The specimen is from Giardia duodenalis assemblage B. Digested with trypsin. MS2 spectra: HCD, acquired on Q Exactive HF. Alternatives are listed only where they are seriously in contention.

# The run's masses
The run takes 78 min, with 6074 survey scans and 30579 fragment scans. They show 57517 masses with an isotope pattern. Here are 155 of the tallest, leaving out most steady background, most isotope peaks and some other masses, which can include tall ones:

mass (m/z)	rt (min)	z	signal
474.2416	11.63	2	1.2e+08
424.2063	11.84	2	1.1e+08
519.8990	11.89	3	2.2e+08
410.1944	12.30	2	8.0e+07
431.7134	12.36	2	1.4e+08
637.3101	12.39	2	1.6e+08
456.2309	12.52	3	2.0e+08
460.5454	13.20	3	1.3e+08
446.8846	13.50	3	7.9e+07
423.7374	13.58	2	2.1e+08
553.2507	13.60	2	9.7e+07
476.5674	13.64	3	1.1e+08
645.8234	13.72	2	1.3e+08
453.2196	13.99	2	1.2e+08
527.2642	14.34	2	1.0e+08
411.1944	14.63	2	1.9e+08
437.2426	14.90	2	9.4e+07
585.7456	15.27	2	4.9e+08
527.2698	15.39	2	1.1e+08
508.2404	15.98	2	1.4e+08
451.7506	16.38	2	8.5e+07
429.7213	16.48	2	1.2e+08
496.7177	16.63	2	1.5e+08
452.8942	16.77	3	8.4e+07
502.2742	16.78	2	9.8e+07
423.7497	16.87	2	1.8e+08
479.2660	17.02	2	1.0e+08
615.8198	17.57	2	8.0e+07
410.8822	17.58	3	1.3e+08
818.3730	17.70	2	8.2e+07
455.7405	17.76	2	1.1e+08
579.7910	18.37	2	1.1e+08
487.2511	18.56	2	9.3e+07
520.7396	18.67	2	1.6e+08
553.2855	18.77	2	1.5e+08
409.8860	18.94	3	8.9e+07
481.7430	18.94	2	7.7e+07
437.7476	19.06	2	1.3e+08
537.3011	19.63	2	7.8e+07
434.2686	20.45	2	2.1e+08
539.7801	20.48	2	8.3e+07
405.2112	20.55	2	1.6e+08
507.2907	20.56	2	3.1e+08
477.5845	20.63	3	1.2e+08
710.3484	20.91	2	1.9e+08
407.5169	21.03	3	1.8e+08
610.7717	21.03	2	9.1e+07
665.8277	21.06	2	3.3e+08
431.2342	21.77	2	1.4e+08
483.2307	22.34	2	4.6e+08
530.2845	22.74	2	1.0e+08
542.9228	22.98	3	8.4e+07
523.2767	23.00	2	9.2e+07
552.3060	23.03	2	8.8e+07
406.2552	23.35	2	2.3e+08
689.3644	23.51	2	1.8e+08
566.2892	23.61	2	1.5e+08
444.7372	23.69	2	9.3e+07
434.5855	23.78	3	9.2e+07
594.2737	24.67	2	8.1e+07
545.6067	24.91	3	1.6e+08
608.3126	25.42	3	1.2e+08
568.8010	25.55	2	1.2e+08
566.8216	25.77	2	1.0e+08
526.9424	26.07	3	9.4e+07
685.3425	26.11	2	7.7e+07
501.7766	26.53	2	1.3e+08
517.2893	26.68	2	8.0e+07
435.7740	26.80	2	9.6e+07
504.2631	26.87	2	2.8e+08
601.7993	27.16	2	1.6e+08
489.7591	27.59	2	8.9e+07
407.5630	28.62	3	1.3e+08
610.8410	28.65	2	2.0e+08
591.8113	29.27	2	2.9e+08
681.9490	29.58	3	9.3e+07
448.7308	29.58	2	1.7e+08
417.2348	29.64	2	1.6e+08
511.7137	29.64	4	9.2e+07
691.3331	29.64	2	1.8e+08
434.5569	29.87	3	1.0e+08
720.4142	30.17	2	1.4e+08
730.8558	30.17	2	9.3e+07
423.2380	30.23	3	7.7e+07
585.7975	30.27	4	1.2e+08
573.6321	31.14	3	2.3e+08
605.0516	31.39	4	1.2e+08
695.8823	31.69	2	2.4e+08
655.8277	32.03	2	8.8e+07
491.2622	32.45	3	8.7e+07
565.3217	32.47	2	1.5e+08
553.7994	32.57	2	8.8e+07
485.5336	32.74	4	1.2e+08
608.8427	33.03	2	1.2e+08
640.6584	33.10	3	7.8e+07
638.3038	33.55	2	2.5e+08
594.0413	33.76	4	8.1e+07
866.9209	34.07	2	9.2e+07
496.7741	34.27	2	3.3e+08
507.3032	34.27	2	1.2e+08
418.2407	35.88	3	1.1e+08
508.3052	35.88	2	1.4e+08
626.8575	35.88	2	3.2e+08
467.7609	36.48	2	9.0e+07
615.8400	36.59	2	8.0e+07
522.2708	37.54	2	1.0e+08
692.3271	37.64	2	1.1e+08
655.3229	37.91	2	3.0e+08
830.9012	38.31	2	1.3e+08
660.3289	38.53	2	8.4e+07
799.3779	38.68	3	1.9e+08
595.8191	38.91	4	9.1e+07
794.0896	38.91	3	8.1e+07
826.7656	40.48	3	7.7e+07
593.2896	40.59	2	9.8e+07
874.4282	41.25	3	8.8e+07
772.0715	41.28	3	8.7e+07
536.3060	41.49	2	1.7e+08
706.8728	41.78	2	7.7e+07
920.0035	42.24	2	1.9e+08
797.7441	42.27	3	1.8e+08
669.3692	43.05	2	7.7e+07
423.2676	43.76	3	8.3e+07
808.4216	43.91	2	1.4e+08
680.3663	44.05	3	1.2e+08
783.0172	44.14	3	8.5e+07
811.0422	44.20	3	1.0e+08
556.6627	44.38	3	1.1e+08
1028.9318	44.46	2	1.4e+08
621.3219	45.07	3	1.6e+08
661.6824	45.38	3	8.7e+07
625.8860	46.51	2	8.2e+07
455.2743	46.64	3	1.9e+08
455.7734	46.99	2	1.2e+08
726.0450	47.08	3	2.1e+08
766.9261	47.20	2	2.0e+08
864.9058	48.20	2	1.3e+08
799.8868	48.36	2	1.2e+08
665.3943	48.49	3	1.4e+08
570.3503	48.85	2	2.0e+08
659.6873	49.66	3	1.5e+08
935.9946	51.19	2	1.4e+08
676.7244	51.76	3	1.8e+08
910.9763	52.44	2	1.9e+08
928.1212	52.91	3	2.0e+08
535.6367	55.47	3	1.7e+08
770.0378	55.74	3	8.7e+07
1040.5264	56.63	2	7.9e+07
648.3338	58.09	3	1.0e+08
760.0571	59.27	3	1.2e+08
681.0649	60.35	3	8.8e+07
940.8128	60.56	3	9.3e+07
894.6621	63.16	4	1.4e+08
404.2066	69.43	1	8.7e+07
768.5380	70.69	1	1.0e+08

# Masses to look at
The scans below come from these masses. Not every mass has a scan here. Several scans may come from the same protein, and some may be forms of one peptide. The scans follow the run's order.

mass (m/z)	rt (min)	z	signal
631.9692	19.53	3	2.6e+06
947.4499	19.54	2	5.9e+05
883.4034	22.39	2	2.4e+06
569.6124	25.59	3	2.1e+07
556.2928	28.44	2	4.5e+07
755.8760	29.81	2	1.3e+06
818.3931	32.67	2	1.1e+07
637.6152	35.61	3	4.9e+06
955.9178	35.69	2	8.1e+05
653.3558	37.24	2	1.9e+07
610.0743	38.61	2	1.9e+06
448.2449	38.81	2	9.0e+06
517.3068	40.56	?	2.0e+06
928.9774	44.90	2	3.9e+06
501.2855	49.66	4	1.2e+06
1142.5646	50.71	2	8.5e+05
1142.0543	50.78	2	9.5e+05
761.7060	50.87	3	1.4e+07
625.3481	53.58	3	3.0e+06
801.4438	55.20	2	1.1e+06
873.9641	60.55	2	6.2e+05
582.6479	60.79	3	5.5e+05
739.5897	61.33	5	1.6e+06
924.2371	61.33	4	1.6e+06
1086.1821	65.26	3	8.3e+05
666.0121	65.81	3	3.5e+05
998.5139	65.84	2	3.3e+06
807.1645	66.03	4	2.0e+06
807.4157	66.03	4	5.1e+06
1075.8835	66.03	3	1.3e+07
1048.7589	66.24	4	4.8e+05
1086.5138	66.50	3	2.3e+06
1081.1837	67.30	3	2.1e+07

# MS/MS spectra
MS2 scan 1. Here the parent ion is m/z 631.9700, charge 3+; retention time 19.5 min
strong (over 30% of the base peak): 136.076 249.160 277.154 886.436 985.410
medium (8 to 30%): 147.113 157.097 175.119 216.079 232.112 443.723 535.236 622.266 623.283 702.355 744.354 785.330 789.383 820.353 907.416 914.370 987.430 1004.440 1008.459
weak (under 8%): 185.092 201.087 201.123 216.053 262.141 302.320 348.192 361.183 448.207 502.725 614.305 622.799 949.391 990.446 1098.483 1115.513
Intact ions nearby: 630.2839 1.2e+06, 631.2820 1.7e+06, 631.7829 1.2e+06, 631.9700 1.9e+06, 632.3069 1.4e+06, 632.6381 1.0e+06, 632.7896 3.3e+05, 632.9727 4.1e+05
Possible peptides:
  KTAQGEEYTPSGGNIADR, high
From: Protein disulfide isomerase PDI2 (QR46_2940, A0A132NSS0)
Fragment ions: imm(Y) at 136.076, y9 at 886.436, y9(2+) at 443.723, y8 at 789.383, y1 at 175.119, y7 at 702.355, b7 at 744.354, b9 at 1008.459, b8 at 907.416, internal-PS-CO at 157.097, b9-H2O at 990.446, y3 at 361.183, internal-PS at 185.092
Further peaks fit a co-eluting peptide: YLAEYSSGEDK (2+), giving y1 at 147.113, y2 at 262.141, b2 at 277.154, b3 at 348.192, y4 at 448.207, y5 at 535.236, y6 at 622.266, y7 at 785.330, y8 at 914.370, y9 at 985.410

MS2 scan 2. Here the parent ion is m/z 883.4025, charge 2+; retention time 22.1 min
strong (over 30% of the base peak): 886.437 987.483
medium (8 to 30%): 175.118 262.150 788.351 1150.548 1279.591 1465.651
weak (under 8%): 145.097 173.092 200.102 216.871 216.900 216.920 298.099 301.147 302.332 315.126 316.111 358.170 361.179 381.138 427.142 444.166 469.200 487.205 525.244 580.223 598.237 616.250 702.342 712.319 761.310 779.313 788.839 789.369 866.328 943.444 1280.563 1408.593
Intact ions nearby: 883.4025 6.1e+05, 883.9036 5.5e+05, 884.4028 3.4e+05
Compared with scan 1, the neutral mass is about 128.10 Da lighter. The peaks in common include that scan's y1, y3, y7 and y9. Moved by the same mass: scan 1's b7 to 616.250 (b6 here), b8 to 779.313 (b7 here).
Possible peptides:
  TAQGEEYTPSGGNIADR, very high
From: Protein disulfide isomerase PDI2 (QR46_2940, A0A132NSS0)
Fragment ions: y9 at 886.437, y10 at 987.483, y11 at 1150.548, y14 at 1465.651, y1 at 175.118, y12 at 1279.591, y15-H2O(2+) at 788.351, a2 at 145.097, b2 at 173.092, internal-QGE at 315.126, y3 at 361.179, b3 at 301.147, y15-NH3(2+) at 788.839, b5 at 487.205, y7 at 702.342, b6-H2O at 598.237, b7 at 779.313, b6 at 616.250, b5-H2O at 469.200, b7-H2O at 761.310, b4 at 358.170, internal-AQ at 200.102, internal-GEE at 316.111

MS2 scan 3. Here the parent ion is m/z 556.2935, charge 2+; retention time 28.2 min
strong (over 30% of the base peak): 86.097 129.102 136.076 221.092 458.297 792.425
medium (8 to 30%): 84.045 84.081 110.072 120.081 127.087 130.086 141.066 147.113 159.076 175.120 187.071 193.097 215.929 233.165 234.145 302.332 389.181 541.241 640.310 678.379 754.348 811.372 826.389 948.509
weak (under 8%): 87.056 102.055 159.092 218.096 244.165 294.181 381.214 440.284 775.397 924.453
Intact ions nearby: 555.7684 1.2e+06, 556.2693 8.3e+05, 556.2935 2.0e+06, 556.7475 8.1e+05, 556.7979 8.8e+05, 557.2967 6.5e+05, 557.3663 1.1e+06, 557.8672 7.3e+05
Possible peptides:
  YGVNGYPTIK, very high
From: Protein disulfide isomerase PDI2 (QR46_2940, A0A132NSS0)
Fragment ions: imm(L/I) at 86.097, imm(Y) at 136.076, y4 at 458.297, b2 at 221.092, y1-H2O at 129.102, y7 at 792.425, y1 at 147.113, y6 at 678.379, imm(K-NH3) at 84.081, y1-NH3 at 130.086, y9 at 948.509, a2 at 193.097, y7-NH3 at 775.397, y4-H2O at 440.284, imm(N) at 87.056
Further peaks fit a co-eluting peptide: GELGNVC[Carbamidomethyl]FSK (2+), giving b2 at 187.071, y2 at 234.145, y3 at 381.214, y4 at 541.241, y5 at 640.310, y7 at 811.372

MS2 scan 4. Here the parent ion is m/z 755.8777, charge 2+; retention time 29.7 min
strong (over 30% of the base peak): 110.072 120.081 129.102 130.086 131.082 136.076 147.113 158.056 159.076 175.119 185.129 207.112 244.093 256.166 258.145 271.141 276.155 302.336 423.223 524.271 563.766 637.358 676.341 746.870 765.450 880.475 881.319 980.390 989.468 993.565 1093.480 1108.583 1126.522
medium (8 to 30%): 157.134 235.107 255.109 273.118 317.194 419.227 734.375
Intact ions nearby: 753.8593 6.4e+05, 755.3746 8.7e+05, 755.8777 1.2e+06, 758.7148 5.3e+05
Possible peptides:
  GTNEDIDKLTFEK picked at isotope +1, very high
Fragment ions: y1-H2O at 129.102, y1 at 147.113, y7 at 880.475, y4 at 524.271, y1-NH3 at 130.086, y9 at 1108.583, y2-H2O at 258.145, imm(F) at 120.081, y11(2+) at 676.341, y2 at 276.155, b2 at 159.076, y5 at 637.358, y3 at 423.223, a2 at 131.082, y6 at 765.450, y8 at 993.565, b3 at 273.118, b3-H2O at 255.109

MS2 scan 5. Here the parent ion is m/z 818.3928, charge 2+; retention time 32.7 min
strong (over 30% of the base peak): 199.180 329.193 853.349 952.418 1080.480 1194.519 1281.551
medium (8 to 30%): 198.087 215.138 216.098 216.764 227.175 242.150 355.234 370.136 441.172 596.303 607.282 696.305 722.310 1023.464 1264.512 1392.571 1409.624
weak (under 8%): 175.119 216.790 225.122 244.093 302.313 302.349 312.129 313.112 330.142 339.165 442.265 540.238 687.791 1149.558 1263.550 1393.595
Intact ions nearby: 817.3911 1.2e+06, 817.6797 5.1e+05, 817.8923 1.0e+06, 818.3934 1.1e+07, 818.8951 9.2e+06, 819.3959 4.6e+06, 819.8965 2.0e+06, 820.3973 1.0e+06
Possible peptides:
  LLQSNGAVMDYDGPR, very high
From: Protein disulfide isomerase PDI2 (QR46_2940, A0A132NSS0)
Fragment ions: y3 at 329.193, y7 at 853.349, y12 at 1281.551, y8 at 952.418, y10 at 1080.480, a2 at 199.180, y11 at 1194.519, y5 at 607.282, y13-H2O(2+) at 696.305, b2 at 227.175, y6 at 722.310, y9 at 1023.464, b3 at 355.234, y13-NH3 at 1392.571, internal-QS at 216.098, internal-LQ at 242.150, b6-NH3 at 596.303, internal-QS-H2O at 198.087, y12-H2O at 1263.550, internal-QSN-H2O at 312.129, internal-QSN at 330.142, y1 at 175.119, b4 at 442.265

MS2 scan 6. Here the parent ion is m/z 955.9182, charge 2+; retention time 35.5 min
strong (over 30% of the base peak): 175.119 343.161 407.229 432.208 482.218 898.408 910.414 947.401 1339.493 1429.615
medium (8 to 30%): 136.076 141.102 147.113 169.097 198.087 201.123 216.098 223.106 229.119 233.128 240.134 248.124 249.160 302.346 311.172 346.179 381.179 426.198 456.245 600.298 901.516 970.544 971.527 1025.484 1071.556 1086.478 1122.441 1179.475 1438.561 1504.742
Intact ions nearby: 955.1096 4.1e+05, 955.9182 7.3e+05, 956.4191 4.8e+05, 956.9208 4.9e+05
Possible peptides:
  DLNLVC[Carbamidomethyl]GPC[Carbamidomethyl]REDFC[Carbamidomethyl]R, high
Fragment ions: y3 at 482.218, y14(2+) at 898.408, b12 at 1429.615, y1 at 175.119, precursor-NH3(2+) at 947.401, b3 at 343.161, y10-NH3 at 1339.493, b4 at 456.245, y9-NH3 at 1179.475, a2 at 201.123, y11-NH3 at 1438.561, y8-NH3 at 1122.441, b2 at 229.119

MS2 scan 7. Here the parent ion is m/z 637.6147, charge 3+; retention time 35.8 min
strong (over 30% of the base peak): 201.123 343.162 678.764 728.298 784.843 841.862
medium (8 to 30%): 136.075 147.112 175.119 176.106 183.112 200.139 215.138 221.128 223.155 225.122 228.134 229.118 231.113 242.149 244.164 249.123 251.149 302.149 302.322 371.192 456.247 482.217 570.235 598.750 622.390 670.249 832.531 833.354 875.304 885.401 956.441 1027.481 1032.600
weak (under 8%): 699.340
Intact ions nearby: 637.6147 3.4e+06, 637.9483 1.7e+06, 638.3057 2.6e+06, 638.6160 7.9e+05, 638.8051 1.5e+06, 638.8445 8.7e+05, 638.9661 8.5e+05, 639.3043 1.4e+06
The same neutral mass as scan 6, in a different charge state and at about the same time. Recurring here: that scan's b2, b3, b4, y1 and y3.
Possible peptides:
  DLNLVC[Carbamidomethyl]GPC[Carbamidomethyl]REDFC[Carbamidomethyl]R, very high
Fragment ions: a2 at 201.123, y11(2+) at 728.298, y13(2+) at 841.862, y10(2+) at 678.764, y12(2+) at 784.843, b3 at 343.162, b2 at 229.118, y3 at 482.217, y1 at 175.119, y9(2+) at 598.750, internal-LN-CO at 200.139, y13-NH3(2+) at 833.354, internal-LN at 228.134, y8(2+) at 570.235, y10-NH3(2+) at 670.249, b4 at 456.247

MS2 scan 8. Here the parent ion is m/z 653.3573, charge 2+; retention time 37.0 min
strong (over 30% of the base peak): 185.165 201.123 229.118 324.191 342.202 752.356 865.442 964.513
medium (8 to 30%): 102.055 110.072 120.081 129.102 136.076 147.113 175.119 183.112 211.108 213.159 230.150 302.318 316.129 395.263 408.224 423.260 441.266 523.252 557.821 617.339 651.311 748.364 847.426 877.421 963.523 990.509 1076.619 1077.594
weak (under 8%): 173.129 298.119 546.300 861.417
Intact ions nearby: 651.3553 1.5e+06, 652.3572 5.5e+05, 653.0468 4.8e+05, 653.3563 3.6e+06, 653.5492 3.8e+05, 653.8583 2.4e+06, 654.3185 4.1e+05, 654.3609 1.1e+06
Possible peptides:
  EVLVLTQDNFK, very high
From: Protein disulfide isomerase PDI2 (QR46_2940, A0A132NSS0)
Fragment ions: y7 at 865.442, b2 at 229.118, a2 at 201.123, y6 at 752.356, b3 at 342.202, y8 at 964.513, b3-H2O at 324.191, internal-VL-CO at 185.165, y1-H2O at 129.102, internal-VL at 213.159, y9 at 1077.594, y4 at 523.252, y3 at 408.224, y5 at 651.311, imm(F) at 120.081, b2-H2O at 211.108, b4 at 441.266, y1 at 147.113, b4-H2O at 423.260, y7-H2O at 847.426, a1 at 102.055

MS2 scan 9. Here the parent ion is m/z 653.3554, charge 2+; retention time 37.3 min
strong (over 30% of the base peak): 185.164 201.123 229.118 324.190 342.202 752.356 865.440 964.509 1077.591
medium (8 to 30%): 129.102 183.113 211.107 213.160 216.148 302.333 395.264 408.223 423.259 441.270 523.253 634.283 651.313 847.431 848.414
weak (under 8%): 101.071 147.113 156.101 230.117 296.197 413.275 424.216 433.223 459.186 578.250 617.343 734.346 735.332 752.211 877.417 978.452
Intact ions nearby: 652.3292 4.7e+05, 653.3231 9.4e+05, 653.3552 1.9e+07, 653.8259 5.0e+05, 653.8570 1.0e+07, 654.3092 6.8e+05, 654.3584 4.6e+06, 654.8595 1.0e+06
The same precursor as scan 8 and at about the same time. Recurring here: that scan's y1, y3, y4, y5, y6, y7, y8 and y9.
Possible peptides:
  EVLVLTQDNFK, very high
From: Protein disulfide isomerase PDI2 (QR46_2940, A0A132NSS0)
Fragment ions: y7 at 865.440, b2 at 229.118, a2 at 201.123, y6 at 752.356, b3 at 342.202, y8 at 964.509, internal-VL-CO at 185.164, b3-H2O at 324.190, y9 at 1077.591, internal-VL at 213.160, y4 at 523.253, b2-H2O at 211.107, y3 at 408.223, y5 at 651.313, y5-NH3 at 634.283, y7-H2O at 847.431, y1-H2O at 129.102, b4 at 441.270, b4-H2O at 423.259, y7-NH3 at 848.414, a4 at 413.275, imm(Q) at 101.071, y6-H2O at 734.346, y1 at 147.113, y7(2+) at 433.223, y6-NH3 at 735.332, internal-TQDN at 459.186, y7-H2O(2+) at 424.216

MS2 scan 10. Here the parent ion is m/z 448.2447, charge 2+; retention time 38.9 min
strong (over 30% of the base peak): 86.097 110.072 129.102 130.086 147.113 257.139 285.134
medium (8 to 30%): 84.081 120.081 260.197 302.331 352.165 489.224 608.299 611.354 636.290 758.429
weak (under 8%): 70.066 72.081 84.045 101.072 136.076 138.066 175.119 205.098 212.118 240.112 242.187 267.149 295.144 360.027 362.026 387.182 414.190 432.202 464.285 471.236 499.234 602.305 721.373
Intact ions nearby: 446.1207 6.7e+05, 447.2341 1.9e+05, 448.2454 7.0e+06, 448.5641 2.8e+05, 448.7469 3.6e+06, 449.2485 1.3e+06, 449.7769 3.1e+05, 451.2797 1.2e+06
Possible peptides:
  HFFGFIK, low
  HFFGFLK, low
The sequence fits with Ile and with Leu.
From: Protein disulfide isomerase PDI2 (QR46_2940, A0A132NSS0)
Fragment ions (best match): imm(H) at 110.072, imm(L/I) at 86.097, y1 at 147.113, y1-H2O at 129.102, y1-NH3 at 130.086, b2 at 285.134, a2 at 257.139, imm(F) at 120.081, imm(K-NH3) at 84.081, internal-FFG at 352.165, b5 at 636.290, b4 at 489.224, a5 at 608.299, y2 at 260.197, y5 at 611.354, y6 at 758.429, b3-H2O at 414.190, y4 at 464.285, b3 at 432.202, internal-FG at 205.098, internal-FFGF at 499.234, internal-FF-CO at 267.149, internal-FF at 295.144, y2-H2O at 242.187

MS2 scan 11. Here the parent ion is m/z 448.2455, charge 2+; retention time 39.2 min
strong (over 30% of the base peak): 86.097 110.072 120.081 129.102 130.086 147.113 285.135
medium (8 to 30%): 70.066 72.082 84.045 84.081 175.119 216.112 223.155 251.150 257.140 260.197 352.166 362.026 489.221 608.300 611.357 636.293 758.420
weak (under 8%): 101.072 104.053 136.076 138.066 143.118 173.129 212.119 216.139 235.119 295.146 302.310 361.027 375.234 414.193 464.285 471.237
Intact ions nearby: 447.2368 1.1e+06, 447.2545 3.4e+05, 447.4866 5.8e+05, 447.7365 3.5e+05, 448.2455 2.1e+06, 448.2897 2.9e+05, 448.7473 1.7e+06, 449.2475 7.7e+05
Possible peptides:
  HFFGFIK, low
  HFFGFLK, low
The sequence fits with Ile and with Leu.
From: Protein disulfide isomerase PDI2 (QR46_2940, A0A132NSS0)
Fragment ions (best match): imm(H) at 110.072, imm(L/I) at 86.097, y1 at 147.113, b2 at 285.135, y1-H2O at 129.102, y1-NH3 at 130.086, imm(F) at 120.081, imm(K-NH3) at 84.081, a2 at 257.140, b5 at 636.293, internal-FFG at 352.166, y2 at 260.197, y6 at 758.420, a5 at 608.300, b4 at 489.221, y5 at 611.357, b3-H2O at 414.193, y4 at 464.285, internal-FF at 295.146

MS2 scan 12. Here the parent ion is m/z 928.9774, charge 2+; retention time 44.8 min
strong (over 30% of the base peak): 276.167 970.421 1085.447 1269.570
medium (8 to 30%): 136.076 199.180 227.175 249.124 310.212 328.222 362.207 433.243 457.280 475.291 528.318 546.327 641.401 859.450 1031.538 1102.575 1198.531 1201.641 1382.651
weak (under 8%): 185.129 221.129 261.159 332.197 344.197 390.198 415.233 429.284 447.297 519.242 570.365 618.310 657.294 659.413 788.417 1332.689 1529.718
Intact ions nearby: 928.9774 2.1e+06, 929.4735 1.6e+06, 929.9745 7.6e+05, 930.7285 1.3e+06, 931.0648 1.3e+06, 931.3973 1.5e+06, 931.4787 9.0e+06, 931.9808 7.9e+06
Possible peptides:
  LLTFLAIDPSEHEDTR, very high
From: Protein disulfide isomerase PDI2 (QR46_2940, A0A132NSS0)
Fragment ions: y8 at 970.421, y11 at 1269.570, y2 at 276.167, y9 at 1085.447, y10 at 1198.531, internal-LTF at 362.207, b2 at 227.175, b3-H2O at 310.212, b3 at 328.222, y12 at 1382.651, b4-H2O at 457.280, b4 at 475.291, internal-TFLA at 433.243, b6-H2O at 641.401, a2 at 199.180, internal-TF at 249.124, internal-LTF-H2O at 344.197, b6 at 659.413, y5 at 657.294, a4 at 447.297, internal-FL at 261.159, internal-TF-CO at 221.129, internal-FLA at 332.197, y13 at 1529.718, b5-H2O at 570.365, internal-LA at 185.129

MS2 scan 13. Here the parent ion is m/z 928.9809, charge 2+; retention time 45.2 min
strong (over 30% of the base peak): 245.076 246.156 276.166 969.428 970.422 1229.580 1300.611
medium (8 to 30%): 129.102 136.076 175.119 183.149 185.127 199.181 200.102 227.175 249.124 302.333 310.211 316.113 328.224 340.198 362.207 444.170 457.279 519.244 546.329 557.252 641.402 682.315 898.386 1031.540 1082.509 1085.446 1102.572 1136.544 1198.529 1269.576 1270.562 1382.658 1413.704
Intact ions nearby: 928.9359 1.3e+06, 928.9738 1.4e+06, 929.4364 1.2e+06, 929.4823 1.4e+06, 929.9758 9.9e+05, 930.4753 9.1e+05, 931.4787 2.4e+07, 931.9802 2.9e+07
The same precursor as scan 12 and at about the same time. The peaks in common include that scan's b2, b3, y2, y8, y9, y10, y11 and y12.
Possible peptides:
  LLTFLAIDPSEHEDTR, high
From: Protein disulfide isomerase PDI2 (QR46_2940, A0A132NSS0)
Fragment ions: y8 at 970.422, y2 at 276.166, y11 at 1269.576, y9 at 1085.446, y10 at 1198.529, internal-LTF at 362.207, b3-H2O at 310.211, y12 at 1382.658, y1 at 175.119, b2 at 227.175, b3 at 328.224, b4-H2O at 457.279, b6-H2O at 641.402, a2 at 199.181
Further peaks fit a co-eluting peptide: DEAQIAFIASEYSADAR (2+), giving b2 at 245.076, y2 at 246.156, b3 at 316.113, b4 at 444.170, b5 at 557.252, y6 at 682.315, y8 at 898.386, y9 at 969.428, y10 at 1082.509, y11 at 1229.580, y12 at 1300.611, y13 at 1413.704

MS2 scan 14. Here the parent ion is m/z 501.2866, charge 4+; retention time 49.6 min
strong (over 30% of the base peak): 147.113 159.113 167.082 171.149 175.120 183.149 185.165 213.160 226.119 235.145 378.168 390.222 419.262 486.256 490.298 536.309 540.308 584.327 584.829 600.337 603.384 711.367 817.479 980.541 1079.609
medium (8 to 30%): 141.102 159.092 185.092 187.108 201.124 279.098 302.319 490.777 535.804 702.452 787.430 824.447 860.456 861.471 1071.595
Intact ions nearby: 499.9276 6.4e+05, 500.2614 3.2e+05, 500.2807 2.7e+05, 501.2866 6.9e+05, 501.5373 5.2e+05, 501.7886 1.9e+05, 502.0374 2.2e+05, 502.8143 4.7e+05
Possible peptides:
  KEDLPQLVVYDVLAGSKK, very high
From: Protein disulfide isomerase PDI2 (QR46_2940, A0A132NSS0)
Fragment ions: b4 at 486.256, y9 at 980.541, b6 at 711.367, internal-LV-CO at 185.165, b10-H2O(2+) iso1 at 584.829, y8 at 817.479, y5 at 490.298, y6 at 603.384, b10-H2O(2+) at 584.327, y4 at 419.262, internal-PQ at 226.119, internal-VYD at 378.168, internal-LV at 213.160, y10(2+) at 540.308, y1 at 147.113, y10 at 1079.609, b7 at 824.447, y9(2+) at 490.777, y7 at 702.452, internal-YD at 279.098

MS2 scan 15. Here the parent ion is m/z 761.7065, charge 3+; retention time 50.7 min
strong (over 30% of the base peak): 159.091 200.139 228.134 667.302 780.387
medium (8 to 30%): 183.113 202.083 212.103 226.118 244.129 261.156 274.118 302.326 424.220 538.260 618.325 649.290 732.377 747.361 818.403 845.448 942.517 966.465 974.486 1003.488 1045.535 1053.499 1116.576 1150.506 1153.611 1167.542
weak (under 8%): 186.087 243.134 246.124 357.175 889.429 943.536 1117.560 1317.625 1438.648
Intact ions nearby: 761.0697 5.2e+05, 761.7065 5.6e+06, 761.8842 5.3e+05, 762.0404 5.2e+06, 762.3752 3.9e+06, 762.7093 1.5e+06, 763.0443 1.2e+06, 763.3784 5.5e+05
Possible peptides:
  NLGGDKFIEAANSWIENYNK, very high
Fragment ions: a2 at 200.139, y6 at 780.387, y5 at 667.302, imm(W) at 159.091, b2 at 228.134, y2 at 261.156, y4 at 538.260, y8 at 1053.499, y7 at 966.465, b7 at 732.377, y9 at 1167.542, b11 at 1116.576, b9 at 974.486, b10 at 1045.535, y3 at 424.220, b8 at 845.448, y5-H2O at 649.290, y9-NH3 at 1150.506, internal-SW at 274.118, y2-NH3 at 244.129, internal-NS at 202.083, internal-IE at 243.134, internal-SW-CO at 246.124, internal-IEN at 357.175, b13 at 1317.625, y12 at 1438.648, internal-AN at 186.087

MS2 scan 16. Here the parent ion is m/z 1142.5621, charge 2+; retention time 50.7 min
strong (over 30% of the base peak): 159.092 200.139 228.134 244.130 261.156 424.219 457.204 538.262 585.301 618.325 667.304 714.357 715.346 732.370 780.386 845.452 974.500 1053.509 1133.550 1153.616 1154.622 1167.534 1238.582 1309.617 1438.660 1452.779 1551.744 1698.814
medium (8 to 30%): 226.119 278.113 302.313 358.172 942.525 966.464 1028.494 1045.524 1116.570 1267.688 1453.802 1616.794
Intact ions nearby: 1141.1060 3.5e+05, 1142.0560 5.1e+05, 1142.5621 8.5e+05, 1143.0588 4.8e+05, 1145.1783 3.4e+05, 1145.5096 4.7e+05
Possible peptides:
  NLGGDKFIEAANSWIENYNK picked at isotope +1, very high
Fragment ions: y5 at 667.304, b7 at 732.370, y4 at 538.262, y2 at 261.156, y12 at 1438.660, y13 at 1551.744, a2 at 200.139, y11 at 1309.617, b8 at 845.452, b2 at 228.134, y14 at 1698.814, y6 at 780.386, precursor-NH3(2+) at 1133.550, y3 at 424.219, y10 at 1238.582, imm(W) at 159.092, y9 at 1167.534, b7-H2O at 714.357, b9 at 974.500, b5 at 457.204, y8 at 1053.509, b6 at 585.301, y2-NH3 at 244.130, b7-NH3 at 715.346, y7 at 966.464, b11 at 1116.570, b15 at 1616.794, y18(2+) at 1028.494, internal-GGDK at 358.172, internal-NY at 278.113, b10 at 1045.524

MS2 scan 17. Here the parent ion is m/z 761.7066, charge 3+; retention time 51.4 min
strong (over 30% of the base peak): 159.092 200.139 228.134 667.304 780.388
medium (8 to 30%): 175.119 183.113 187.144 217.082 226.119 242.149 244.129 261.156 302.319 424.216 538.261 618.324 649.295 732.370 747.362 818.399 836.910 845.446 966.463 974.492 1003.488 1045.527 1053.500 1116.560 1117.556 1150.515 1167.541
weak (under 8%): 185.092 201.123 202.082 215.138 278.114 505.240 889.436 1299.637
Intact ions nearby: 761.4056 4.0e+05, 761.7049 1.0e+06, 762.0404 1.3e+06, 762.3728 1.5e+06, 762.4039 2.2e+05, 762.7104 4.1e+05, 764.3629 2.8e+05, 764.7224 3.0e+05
Same precursor as scan 15. Shared peaks include that scan's y2, y3, y4, y5, y6, y7, y8 and y9.
Possible peptides:
  NLGGDKFIEAANSWIENYNK, very high
Fragment ions: a2 at 200.139, y6 at 780.388, imm(W) at 159.092, y5 at 667.304, b2 at 228.134, y4 at 538.261, y7 at 966.463, y2 at 261.156, y8 at 1053.500, y9 at 1167.541, y3 at 424.216, b9 at 974.492, b7 at 732.370, b11 iso1 at 1117.556, b11 at 1116.560, y5-H2O at 649.295, b8 at 845.446, b10 at 1045.527, y2-NH3 at 244.129, y9-NH3 at 1150.515, internal-NY at 278.114, b13-H2O at 1299.637, internal-NS at 202.082

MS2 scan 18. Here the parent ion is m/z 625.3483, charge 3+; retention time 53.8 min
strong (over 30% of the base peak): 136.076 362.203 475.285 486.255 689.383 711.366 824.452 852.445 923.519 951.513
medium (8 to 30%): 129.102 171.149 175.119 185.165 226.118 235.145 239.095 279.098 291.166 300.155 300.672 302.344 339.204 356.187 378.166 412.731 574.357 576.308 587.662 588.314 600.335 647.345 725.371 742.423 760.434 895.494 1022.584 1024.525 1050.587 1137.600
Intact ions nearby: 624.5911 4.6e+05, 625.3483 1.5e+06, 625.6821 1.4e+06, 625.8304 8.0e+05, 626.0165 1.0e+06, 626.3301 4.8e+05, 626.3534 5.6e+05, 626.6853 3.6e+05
Relative to scan 14, the neutral mass is about 128.09 Da lighter. The peaks in common include scan 14's b4, b6 and b7. Shifted by that mass: scan 14's y4 to 291.166 (y3 here), y5 to 362.203 (y4 here), y6 to 475.285 (y5 here), y7 to 574.357 (y6 here), y8 to 689.383 (y7 here).
Possible peptides:
  KEDLPQLVVYDVLAGSK, very high
From: Protein disulfide isomerase PDI2 (QR46_2940, A0A132NSS0)
Fragment ions: b6 at 711.366, y8 at 852.445, y9 at 951.513, b7 at 824.452, y7 at 689.383, y4 at 362.203, b8 at 923.519, b4 at 486.255, imm(Y) at 136.076, y5 at 475.285, y6 at 574.357, b6(2+) at 356.187, internal-PQ at 226.118, y3 at 291.166, y10 at 1050.587, internal-VYD at 378.166, b7(2+) at 412.731, y1-H2O at 129.102, internal-LPQ at 339.204, internal-YD at 279.098, y14-H2O(2+) at 742.423, b9 at 1022.584

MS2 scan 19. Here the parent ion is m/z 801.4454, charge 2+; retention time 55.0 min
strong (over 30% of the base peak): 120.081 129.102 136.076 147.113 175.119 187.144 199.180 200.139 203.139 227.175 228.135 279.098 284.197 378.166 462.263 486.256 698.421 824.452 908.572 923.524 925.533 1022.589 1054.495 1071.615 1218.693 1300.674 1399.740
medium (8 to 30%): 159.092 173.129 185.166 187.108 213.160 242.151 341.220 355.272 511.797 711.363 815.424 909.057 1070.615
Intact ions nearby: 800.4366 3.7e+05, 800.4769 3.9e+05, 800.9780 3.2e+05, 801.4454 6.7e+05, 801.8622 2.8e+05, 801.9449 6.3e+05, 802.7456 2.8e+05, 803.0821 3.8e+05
Compared with scan 18, this peptide measures about 272.15 Da lighter. Shared peaks include that scan's b4, b6, b7, b8 and b9. Shifted by that mass: that scan's y5 to 203.139 (y2 here).
Possible peptides:
  KEDLPQLVVYDVLA, very high
From: Protein disulfide isomerase PDI2 (QR46_2940, A0A132NSS0)
Fragment ions: b11 at 1300.674, b8 at 923.524, imm(Y) at 136.076, b9 at 1022.589, y3-H2O at 284.197, internal-VYD at 378.166, b7 at 824.452, y2 at 203.139, b4 at 486.256, b12 at 1399.740, b8(2+) at 462.263, internal-QLV at 341.220, b9(2+) at 511.797, b6 at 711.363

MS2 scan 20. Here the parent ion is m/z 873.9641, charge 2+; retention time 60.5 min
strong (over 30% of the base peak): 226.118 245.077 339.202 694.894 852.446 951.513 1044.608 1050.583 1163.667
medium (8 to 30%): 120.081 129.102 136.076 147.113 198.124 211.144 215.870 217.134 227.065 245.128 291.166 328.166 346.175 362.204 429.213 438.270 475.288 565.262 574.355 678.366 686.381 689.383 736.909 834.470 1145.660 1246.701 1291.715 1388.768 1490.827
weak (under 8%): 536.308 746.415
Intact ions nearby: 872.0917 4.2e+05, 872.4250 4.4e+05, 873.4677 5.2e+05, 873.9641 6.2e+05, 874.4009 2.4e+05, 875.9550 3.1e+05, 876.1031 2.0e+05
Possible peptides:
  EDLPQLVVYDVLAGSK picked at isotope +1, high
From: Protein disulfide isomerase PDI2 (QR46_2940, A0A132NSS0)
Fragment ions: internal-PQ at 226.118, y9 at 951.513, y10 at 1050.583, internal-LPQ at 339.202, y8 at 852.446, y11 at 1163.667, b2 at 245.077, y13(2+) at 694.894, internal-PQLV at 438.270, y4 at 362.204, y7 at 689.383, y3 at 291.166, y13 at 1388.768, y6 at 574.355, y11-H2O at 1145.660, internal-PQ-CO at 198.124, y5 at 475.288, y13-NH3(2+) at 686.381, y1-H2O at 129.102, b2-H2O at 227.065, imm(Y) at 136.076, b5-H2O at 565.262, y1 at 147.113, internal-LP at 211.144, y12 at 1291.715

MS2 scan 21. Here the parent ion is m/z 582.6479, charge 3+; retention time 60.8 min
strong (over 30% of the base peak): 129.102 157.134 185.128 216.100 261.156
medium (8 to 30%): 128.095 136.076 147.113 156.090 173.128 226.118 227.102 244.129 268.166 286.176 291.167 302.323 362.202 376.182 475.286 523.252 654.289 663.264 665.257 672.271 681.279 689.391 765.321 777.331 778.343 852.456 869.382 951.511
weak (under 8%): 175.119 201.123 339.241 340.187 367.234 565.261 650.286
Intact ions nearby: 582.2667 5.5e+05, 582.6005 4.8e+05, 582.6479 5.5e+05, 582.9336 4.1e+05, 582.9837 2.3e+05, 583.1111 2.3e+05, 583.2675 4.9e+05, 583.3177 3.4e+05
Compared with scan 18, this peptide measures about 128.10 Da lighter. The peaks in common include scan 18's y3, y4, y5, y7, y8 and y9.
Possible peptides:
  EDLPQLVVYDVLAGSK, high
From: Protein disulfide isomerase PDI2 (QR46_2940, A0A132NSS0)
Fragment ions: y1-H2O at 129.102, imm(Y) at 136.076, y8 at 852.456, y1 at 147.113, y4 at 362.202, y9 at 951.511, y7 at 689.391, y3 at 291.167, y5 at 475.286, b5-H2O at 565.261

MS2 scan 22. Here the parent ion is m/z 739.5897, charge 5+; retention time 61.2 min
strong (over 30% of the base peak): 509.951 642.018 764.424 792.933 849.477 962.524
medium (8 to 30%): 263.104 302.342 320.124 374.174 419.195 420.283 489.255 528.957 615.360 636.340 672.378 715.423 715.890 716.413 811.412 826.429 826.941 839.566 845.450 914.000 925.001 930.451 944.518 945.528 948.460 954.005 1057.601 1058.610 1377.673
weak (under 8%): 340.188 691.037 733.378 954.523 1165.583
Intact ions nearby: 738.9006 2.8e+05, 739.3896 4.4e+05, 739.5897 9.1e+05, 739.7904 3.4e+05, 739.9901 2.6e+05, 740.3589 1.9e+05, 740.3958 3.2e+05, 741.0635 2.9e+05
Possible peptides:
  ASVQAFLQDNRFPFFPELGPSNFQDLLKRPGR picked at isotope +2, high
From: Protein disulfide isomerase PDI2 (QR46_2940, A0A132NSS0)
Fragment ions: y14(2+) at 792.933, y13(2+) at 764.424, y17(2+) at 962.524, y15(2+) at 849.477, y13(3+) at 509.951, y17(3+) at 642.018, b8 at 845.450, y16(2+) at 914.000, y12(2+) at 715.890, y11(2+) at 672.378, y17-NH3(2+) at 954.005, b14(2+) at 811.412, y14(3+) at 528.957, y10(2+) at 615.360, b12 at 1377.673, internal-FPE at 374.174, y7 at 839.566, y7(2+) at 420.283, y18(3+) at 691.037, internal-PEL at 340.188

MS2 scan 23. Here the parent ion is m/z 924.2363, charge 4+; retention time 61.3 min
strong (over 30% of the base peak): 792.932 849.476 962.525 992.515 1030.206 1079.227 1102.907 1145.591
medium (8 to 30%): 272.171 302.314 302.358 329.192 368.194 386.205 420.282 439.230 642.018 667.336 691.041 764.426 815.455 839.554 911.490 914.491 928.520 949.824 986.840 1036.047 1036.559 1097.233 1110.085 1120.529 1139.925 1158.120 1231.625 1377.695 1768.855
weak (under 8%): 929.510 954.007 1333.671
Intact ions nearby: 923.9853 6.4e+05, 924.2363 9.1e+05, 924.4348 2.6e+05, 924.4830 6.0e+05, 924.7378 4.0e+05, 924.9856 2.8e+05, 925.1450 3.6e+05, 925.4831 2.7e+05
Possible peptides:
  ASVQAFLQDNRFPFFPELGPSNFQDLLKRPGR picked at isotope +2, high
From: Protein disulfide isomerase PDI2 (QR46_2940, A0A132NSS0)
Fragment ions: y17(2+) at 962.525, y28(3+) at 1102.907, y26(3+) at 1030.206, y25(3+) at 992.515, y14(2+) at 792.932, y27(3+) at 1079.227, y15(2+) at 849.476, y29(3+) at 1145.591, y23(3+) at 911.490, y17(3+) at 642.018, y20(2+) at 1158.120, y7(2+) at 420.282, y13(2+) at 764.426, b4 at 386.205, b12 at 1377.695, y7 at 839.554, y3 at 329.192, y24(3+) at 949.824, y18(2+) at 1036.047, b15 at 1768.855, y18(3+) at 691.041, b4-H2O at 368.194, b5-H2O at 439.230, y17-NH3(2+) at 954.007

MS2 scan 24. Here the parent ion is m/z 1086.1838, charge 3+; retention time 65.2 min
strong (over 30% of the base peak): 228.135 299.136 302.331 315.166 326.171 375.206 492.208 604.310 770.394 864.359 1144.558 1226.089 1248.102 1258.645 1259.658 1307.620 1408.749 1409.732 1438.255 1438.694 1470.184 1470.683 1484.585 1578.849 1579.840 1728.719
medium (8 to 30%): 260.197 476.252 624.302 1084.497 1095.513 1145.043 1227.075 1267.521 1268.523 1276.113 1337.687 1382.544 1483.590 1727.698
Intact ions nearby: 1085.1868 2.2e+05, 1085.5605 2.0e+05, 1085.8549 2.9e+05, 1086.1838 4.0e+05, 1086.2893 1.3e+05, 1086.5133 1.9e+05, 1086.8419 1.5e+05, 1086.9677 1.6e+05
Possible peptides:
  TSQPDIYYVM[Oxidation]EGPQLLDKFEDFFTPMK picked at isotope +1, high
From: Protein disulfide isomerase PDI2 (QR46_2940, A0A132NSS0)
Fragment ions: y3 at 375.206, y24(2+) iso1 at 1470.683, y6 at 770.394, internal-PDI at 326.171, y21(2+) at 1307.620, y24(2+) at 1470.184, y20(2+) at 1226.089, y19(2+) at 1144.558, b3-H2O at 299.136, y4 at 476.252, b6-H2O at 624.302

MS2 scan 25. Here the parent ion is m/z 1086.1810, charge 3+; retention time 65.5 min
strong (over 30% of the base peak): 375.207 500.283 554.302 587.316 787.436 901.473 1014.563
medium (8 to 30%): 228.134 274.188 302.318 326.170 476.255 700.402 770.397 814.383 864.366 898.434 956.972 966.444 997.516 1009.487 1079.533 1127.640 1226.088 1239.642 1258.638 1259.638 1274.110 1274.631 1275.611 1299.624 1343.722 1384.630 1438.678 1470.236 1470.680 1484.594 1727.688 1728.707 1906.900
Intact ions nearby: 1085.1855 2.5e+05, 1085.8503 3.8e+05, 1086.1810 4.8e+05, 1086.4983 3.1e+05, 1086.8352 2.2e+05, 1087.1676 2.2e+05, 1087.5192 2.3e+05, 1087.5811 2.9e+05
Possible peptides:
  TSQPDIYYVM[Oxidation]EGPQLLDKFEDFFTPMK picked at isotope +1, low
From: Protein disulfide isomerase PDI2 (QR46_2940, A0A132NSS0), if the peptide is right
Fragment ions: y3 at 375.207, y6 at 770.397, y20(2+) at 1226.088, y4 at 476.255

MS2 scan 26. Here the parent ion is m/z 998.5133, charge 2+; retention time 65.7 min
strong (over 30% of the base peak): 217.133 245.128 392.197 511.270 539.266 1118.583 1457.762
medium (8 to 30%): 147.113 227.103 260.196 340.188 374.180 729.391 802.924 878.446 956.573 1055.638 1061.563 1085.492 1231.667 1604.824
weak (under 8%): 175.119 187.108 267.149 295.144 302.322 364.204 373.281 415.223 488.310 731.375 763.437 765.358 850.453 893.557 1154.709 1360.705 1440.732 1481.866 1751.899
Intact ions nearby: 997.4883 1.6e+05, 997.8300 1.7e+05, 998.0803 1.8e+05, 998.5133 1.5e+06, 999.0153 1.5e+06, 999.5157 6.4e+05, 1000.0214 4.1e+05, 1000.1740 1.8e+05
Possible peptides:
  FPFFPELGPSNFQDLLK, very high
From: Protein disulfide isomerase PDI2 (QR46_2940, A0A132NSS0)
Fragment ions: y13 at 1457.762, b3 at 392.197, b2 at 245.128, a4 at 511.270, y10 at 1118.583, a2 at 217.133, b4 at 539.266, y9 at 1061.563, y11 at 1231.667, y13(2+) at 729.391, internal-PE at 227.103, y1 at 147.113, y14 at 1604.824, y14(2+) at 802.924, y2 at 260.196, b7 at 878.446, internal-PEL at 340.188, y12 at 1360.705, y15 at 1751.899, internal-FF at 295.144, y13-NH3 at 1440.732, internal-FF-CO at 267.149, internal-PFFPEL at 731.375, a7 at 850.453, b6 at 765.358, y4 at 488.310, y3 at 373.281, a3 at 364.204, y6 at 763.437

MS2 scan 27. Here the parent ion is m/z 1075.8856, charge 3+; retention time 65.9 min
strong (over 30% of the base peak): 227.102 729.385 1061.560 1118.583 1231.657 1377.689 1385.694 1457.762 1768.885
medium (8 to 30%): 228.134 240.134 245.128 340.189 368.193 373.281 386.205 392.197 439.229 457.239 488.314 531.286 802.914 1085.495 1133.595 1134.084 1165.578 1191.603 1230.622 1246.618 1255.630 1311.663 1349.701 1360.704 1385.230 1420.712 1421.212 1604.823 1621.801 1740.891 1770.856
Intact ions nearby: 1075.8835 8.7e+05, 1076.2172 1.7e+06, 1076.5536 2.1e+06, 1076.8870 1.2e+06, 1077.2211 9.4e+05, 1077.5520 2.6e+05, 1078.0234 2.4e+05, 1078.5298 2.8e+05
Relative to scan 26, this peptide measures about 1229.62 Da heavier. The peaks in common include that scan's y9, y10, y11, y12, y13, y13(2+), y14 and y14(2+). Shifted by that mass: scan 26's b3 to 1621.801 (b14 here), b4 to 1768.885 (b15 here).
Possible peptides:
  ASVQAFLQDNRFPFFPELGPSNFQDLLK, very high
From: Protein disulfide isomerase PDI2 (QR46_2940, A0A132NSS0)
Fragment ions: y13 at 1457.762, y10 at 1118.583, y9 at 1061.560, y11 at 1231.657, b12 at 1377.689, internal-PE at 227.102, b15 at 1768.885, y13(2+) at 729.385, internal-FP at 245.128, b3-H2O at 240.134, y24(2+) iso1 at 1421.212, internal-VQ at 228.134, y22(2+) at 1311.663, b11 at 1230.622, b4-H2O at 368.193, b14 at 1621.801, internal-PEL at 340.189, internal-FPF at 392.197, b4 at 386.205, b5 at 457.239, a15 at 1740.891, y12 at 1360.704, y14(2+) at 802.914, y3 at 373.281, a12 at 1349.701, y9(2+) at 531.286, y19(2+) at 1133.595, b5-H2O at 439.229, y14 at 1604.823, y23(2+) at 1385.230, y21-NH3(2+) at 1246.618, y4 at 488.314, y24(2+) at 1420.712

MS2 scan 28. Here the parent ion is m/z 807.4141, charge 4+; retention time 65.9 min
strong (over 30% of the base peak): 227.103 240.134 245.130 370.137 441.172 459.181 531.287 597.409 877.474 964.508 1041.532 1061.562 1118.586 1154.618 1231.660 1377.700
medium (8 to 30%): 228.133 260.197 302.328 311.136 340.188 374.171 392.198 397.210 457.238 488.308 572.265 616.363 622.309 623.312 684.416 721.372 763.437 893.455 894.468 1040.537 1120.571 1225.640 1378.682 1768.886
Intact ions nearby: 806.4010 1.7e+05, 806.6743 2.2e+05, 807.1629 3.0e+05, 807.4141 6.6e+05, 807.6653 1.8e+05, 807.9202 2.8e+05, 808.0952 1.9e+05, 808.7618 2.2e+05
Possible peptides:
  ASVQAFLQDNRFPFFPELGPSNFQDLLK picked at isotope +1, high
From: Protein disulfide isomerase PDI2 (QR46_2940, A0A132NSS0)
Fragment ions: y9 at 1061.562, y10 at 1118.586, internal-PE at 227.103, y9(2+) at 531.287, y8 at 964.508, b3-H2O at 240.134, b12 at 1377.700, y7 at 877.474, y11 at 1231.660, internal-FP at 245.130, internal-PEL at 340.188, y6 at 763.437, internal-VQ at 228.133, y5 at 616.363, b15 at 1768.886, internal-FPE at 374.171, internal-FPF at 392.198, b5 at 457.238, internal-PELG at 397.210, y4 at 488.308, y2 at 260.197

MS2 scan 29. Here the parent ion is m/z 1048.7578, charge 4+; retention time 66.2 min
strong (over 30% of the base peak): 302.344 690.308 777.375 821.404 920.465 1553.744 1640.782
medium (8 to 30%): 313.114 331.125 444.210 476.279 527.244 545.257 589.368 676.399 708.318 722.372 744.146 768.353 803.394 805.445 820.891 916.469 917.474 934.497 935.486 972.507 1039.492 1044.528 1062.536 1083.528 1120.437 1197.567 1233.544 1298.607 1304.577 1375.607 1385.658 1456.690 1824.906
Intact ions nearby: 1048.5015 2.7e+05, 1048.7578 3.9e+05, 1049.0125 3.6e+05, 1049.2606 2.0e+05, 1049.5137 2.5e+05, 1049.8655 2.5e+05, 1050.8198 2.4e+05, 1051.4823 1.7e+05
Possible peptides: none found

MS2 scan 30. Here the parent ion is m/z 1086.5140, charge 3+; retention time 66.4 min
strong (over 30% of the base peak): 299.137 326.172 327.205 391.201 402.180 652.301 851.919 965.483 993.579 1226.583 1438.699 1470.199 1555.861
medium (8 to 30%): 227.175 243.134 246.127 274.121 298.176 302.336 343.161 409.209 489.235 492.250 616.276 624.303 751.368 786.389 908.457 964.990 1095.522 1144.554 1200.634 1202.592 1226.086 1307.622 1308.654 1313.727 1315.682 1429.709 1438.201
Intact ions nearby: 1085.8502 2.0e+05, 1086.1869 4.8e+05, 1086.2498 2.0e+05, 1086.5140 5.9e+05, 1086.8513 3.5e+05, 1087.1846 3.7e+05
Possible peptides:
  TSQPDIYYVMEGPQLLDKFEDFFTPM[Oxidation]K picked at isotope +2, high
From: Protein disulfide isomerase PDI2 (QR46_2940, A0A132NSS0)
Fragment ions: y3 at 391.201, y24-CH4SO(2+) iso1 at 1438.699, internal-PDI at 326.172, y3-CH4SO at 327.205, b21-H2O(2+) at 1226.583, b3-H2O at 299.137, y24(2+) at 1470.199, internal-PDIYY at 652.301, y19(2+) at 1144.554, y21(2+) at 1307.622, y24-CH4SO(2+) at 1438.201, internal-PDIY at 489.235, y6 at 786.389, y20(2+) at 1226.086, b6-H2O at 624.303, internal-PDIYYV at 751.368, y4 at 492.250

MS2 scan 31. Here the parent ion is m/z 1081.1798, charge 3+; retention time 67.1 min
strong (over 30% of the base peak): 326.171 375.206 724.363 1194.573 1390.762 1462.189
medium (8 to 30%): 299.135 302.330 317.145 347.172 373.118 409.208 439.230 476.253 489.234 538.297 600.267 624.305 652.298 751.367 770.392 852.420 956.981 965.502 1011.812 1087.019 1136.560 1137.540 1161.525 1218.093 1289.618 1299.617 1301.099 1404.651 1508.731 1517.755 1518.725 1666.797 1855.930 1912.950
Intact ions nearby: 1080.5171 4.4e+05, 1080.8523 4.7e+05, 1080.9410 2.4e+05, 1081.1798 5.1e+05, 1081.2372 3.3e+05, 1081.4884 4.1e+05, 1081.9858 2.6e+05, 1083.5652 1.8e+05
Possible peptides:
  TSQPDIYYVMEGPQLLDKFEDFFTPMK picked at isotope +2, very high
From: Protein disulfide isomerase PDI2 (QR46_2940, A0A132NSS0)
Fragment ions: y3 at 375.206, y24(2+) at 1462.189, internal-PDI at 326.171, y21(2+) at 1299.617, y18(2+) at 1087.019, y20(2+) at 1218.093, b3-H2O at 299.135, y6 at 770.392, y4 at 476.253, y16(2+) at 956.981, y16 at 1912.950, y19(2+) at 1136.560, internal-PDIYY at 652.298, b6-H2O at 624.305, y11 at 1404.651, internal-PDIY at 489.234, y10 at 1289.618, internal-PDIYYV at 751.367, y9 at 1161.525, y15 at 1855.930, b3 at 317.145

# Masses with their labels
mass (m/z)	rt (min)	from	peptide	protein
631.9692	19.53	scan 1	KTAQGEEYTPSGGNIADR	Protein disulfide isomerase PDI2 (A0A132NSS0)
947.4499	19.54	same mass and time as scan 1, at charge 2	KTAQGEEYTPSGGNIADR	Protein disulfide isomerase PDI2 (A0A132NSS0)
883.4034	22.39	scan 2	TAQGEEYTPSGGNIADR	Protein disulfide isomerase PDI2 (A0A132NSS0)
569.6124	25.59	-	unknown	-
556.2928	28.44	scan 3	YGVNGYPTIK	Protein disulfide isomerase PDI2 (A0A132NSS0)
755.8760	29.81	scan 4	GTNEDIDKLTFEK picked at isotope +1	-
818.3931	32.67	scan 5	LLQSNGAVMDYDGPR	Protein disulfide isomerase PDI2 (A0A132NSS0)
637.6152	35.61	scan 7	DLNLVC[Carbamidomethyl]GPC[Carbamidomethyl]REDFC[Carbamidomethyl]R	-
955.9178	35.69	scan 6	DLNLVC[Carbamidomethyl]GPC[Carbamidomethyl]REDFC[Carbamidomethyl]R	-
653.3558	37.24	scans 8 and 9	EVLVLTQDNFK	Protein disulfide isomerase PDI2 (A0A132NSS0)
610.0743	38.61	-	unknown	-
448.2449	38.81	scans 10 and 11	HFFGFIK (I or L uncertain)	Protein disulfide isomerase PDI2 (A0A132NSS0)
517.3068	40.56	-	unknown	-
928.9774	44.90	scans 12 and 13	LLTFLAIDPSEHEDTR	Protein disulfide isomerase PDI2 (A0A132NSS0)
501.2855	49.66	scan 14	KEDLPQLVVYDVLAGSKK	Protein disulfide isomerase PDI2 (A0A132NSS0)
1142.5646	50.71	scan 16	NLGGDKFIEAANSWIENYNK picked at isotope +1	-
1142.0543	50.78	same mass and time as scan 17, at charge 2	NLGGDKFIEAANSWIENYNK	-
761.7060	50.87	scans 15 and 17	NLGGDKFIEAANSWIENYNK	-
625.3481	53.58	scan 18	KEDLPQLVVYDVLAGSK	Protein disulfide isomerase PDI2 (A0A132NSS0)
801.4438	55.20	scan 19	KEDLPQLVVYDVLA	Protein disulfide isomerase PDI2 (A0A132NSS0)
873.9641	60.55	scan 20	EDLPQLVVYDVLAGSK picked at isotope +1	Protein disulfide isomerase PDI2 (A0A132NSS0)
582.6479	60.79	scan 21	EDLPQLVVYDVLAGSK	Protein disulfide isomerase PDI2 (A0A132NSS0)
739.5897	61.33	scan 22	ASVQAFLQDNRFPFFPELGPSNFQDLLKRPGR picked at isotope +2	Protein disulfide isomerase PDI2 (A0A132NSS0)
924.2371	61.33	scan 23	ASVQAFLQDNRFPFFPELGPSNFQDLLKRPGR picked at isotope +2	Protein disulfide isomerase PDI2 (A0A132NSS0)
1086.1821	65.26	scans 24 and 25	TSQPDIYYVM[Oxidation]EGPQLLDKFEDFFTPMK picked at isotope +1	Protein disulfide isomerase PDI2 (A0A132NSS0)
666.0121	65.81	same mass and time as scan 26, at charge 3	FPFFPELGPSNFQDLLK	Protein disulfide isomerase PDI2 (A0A132NSS0)
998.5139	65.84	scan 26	FPFFPELGPSNFQDLLK	Protein disulfide isomerase PDI2 (A0A132NSS0)
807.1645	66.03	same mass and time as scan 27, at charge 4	ASVQAFLQDNRFPFFPELGPSNFQDLLK	Protein disulfide isomerase PDI2 (A0A132NSS0)
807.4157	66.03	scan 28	ASVQAFLQDNRFPFFPELGPSNFQDLLK picked at isotope +1	Protein disulfide isomerase PDI2 (A0A132NSS0)
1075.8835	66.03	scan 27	ASVQAFLQDNRFPFFPELGPSNFQDLLK	Protein disulfide isomerase PDI2 (A0A132NSS0)
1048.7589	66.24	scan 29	unknown	-
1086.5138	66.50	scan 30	TSQPDIYYVMEGPQLLDKFEDFFTPM[Oxidation]K picked at isotope +2	Protein disulfide isomerase PDI2 (A0A132NSS0)
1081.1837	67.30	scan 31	TSQPDIYYVMEGPQLLDKFEDFFTPMK picked at isotope +2	Protein disulfide isomerase PDI2 (A0A132NSS0)

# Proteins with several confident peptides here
- Scans 1, 2, 3, 5, 8, 9, 10, 11, 12, 13, 14, 18, 19, 20, 21, 22, 23, 24, 26, 27, 28, 30 and 31: 15 peptides of Protein disulfide isomerase PDI2 (QR46_2940, A0A132NSS0). These scans cover residues 18-28, 83-107, 140-166, 169-175, 199-246, 293-310 and 351-368 of its 449 residues. Scan 25 may belong here too.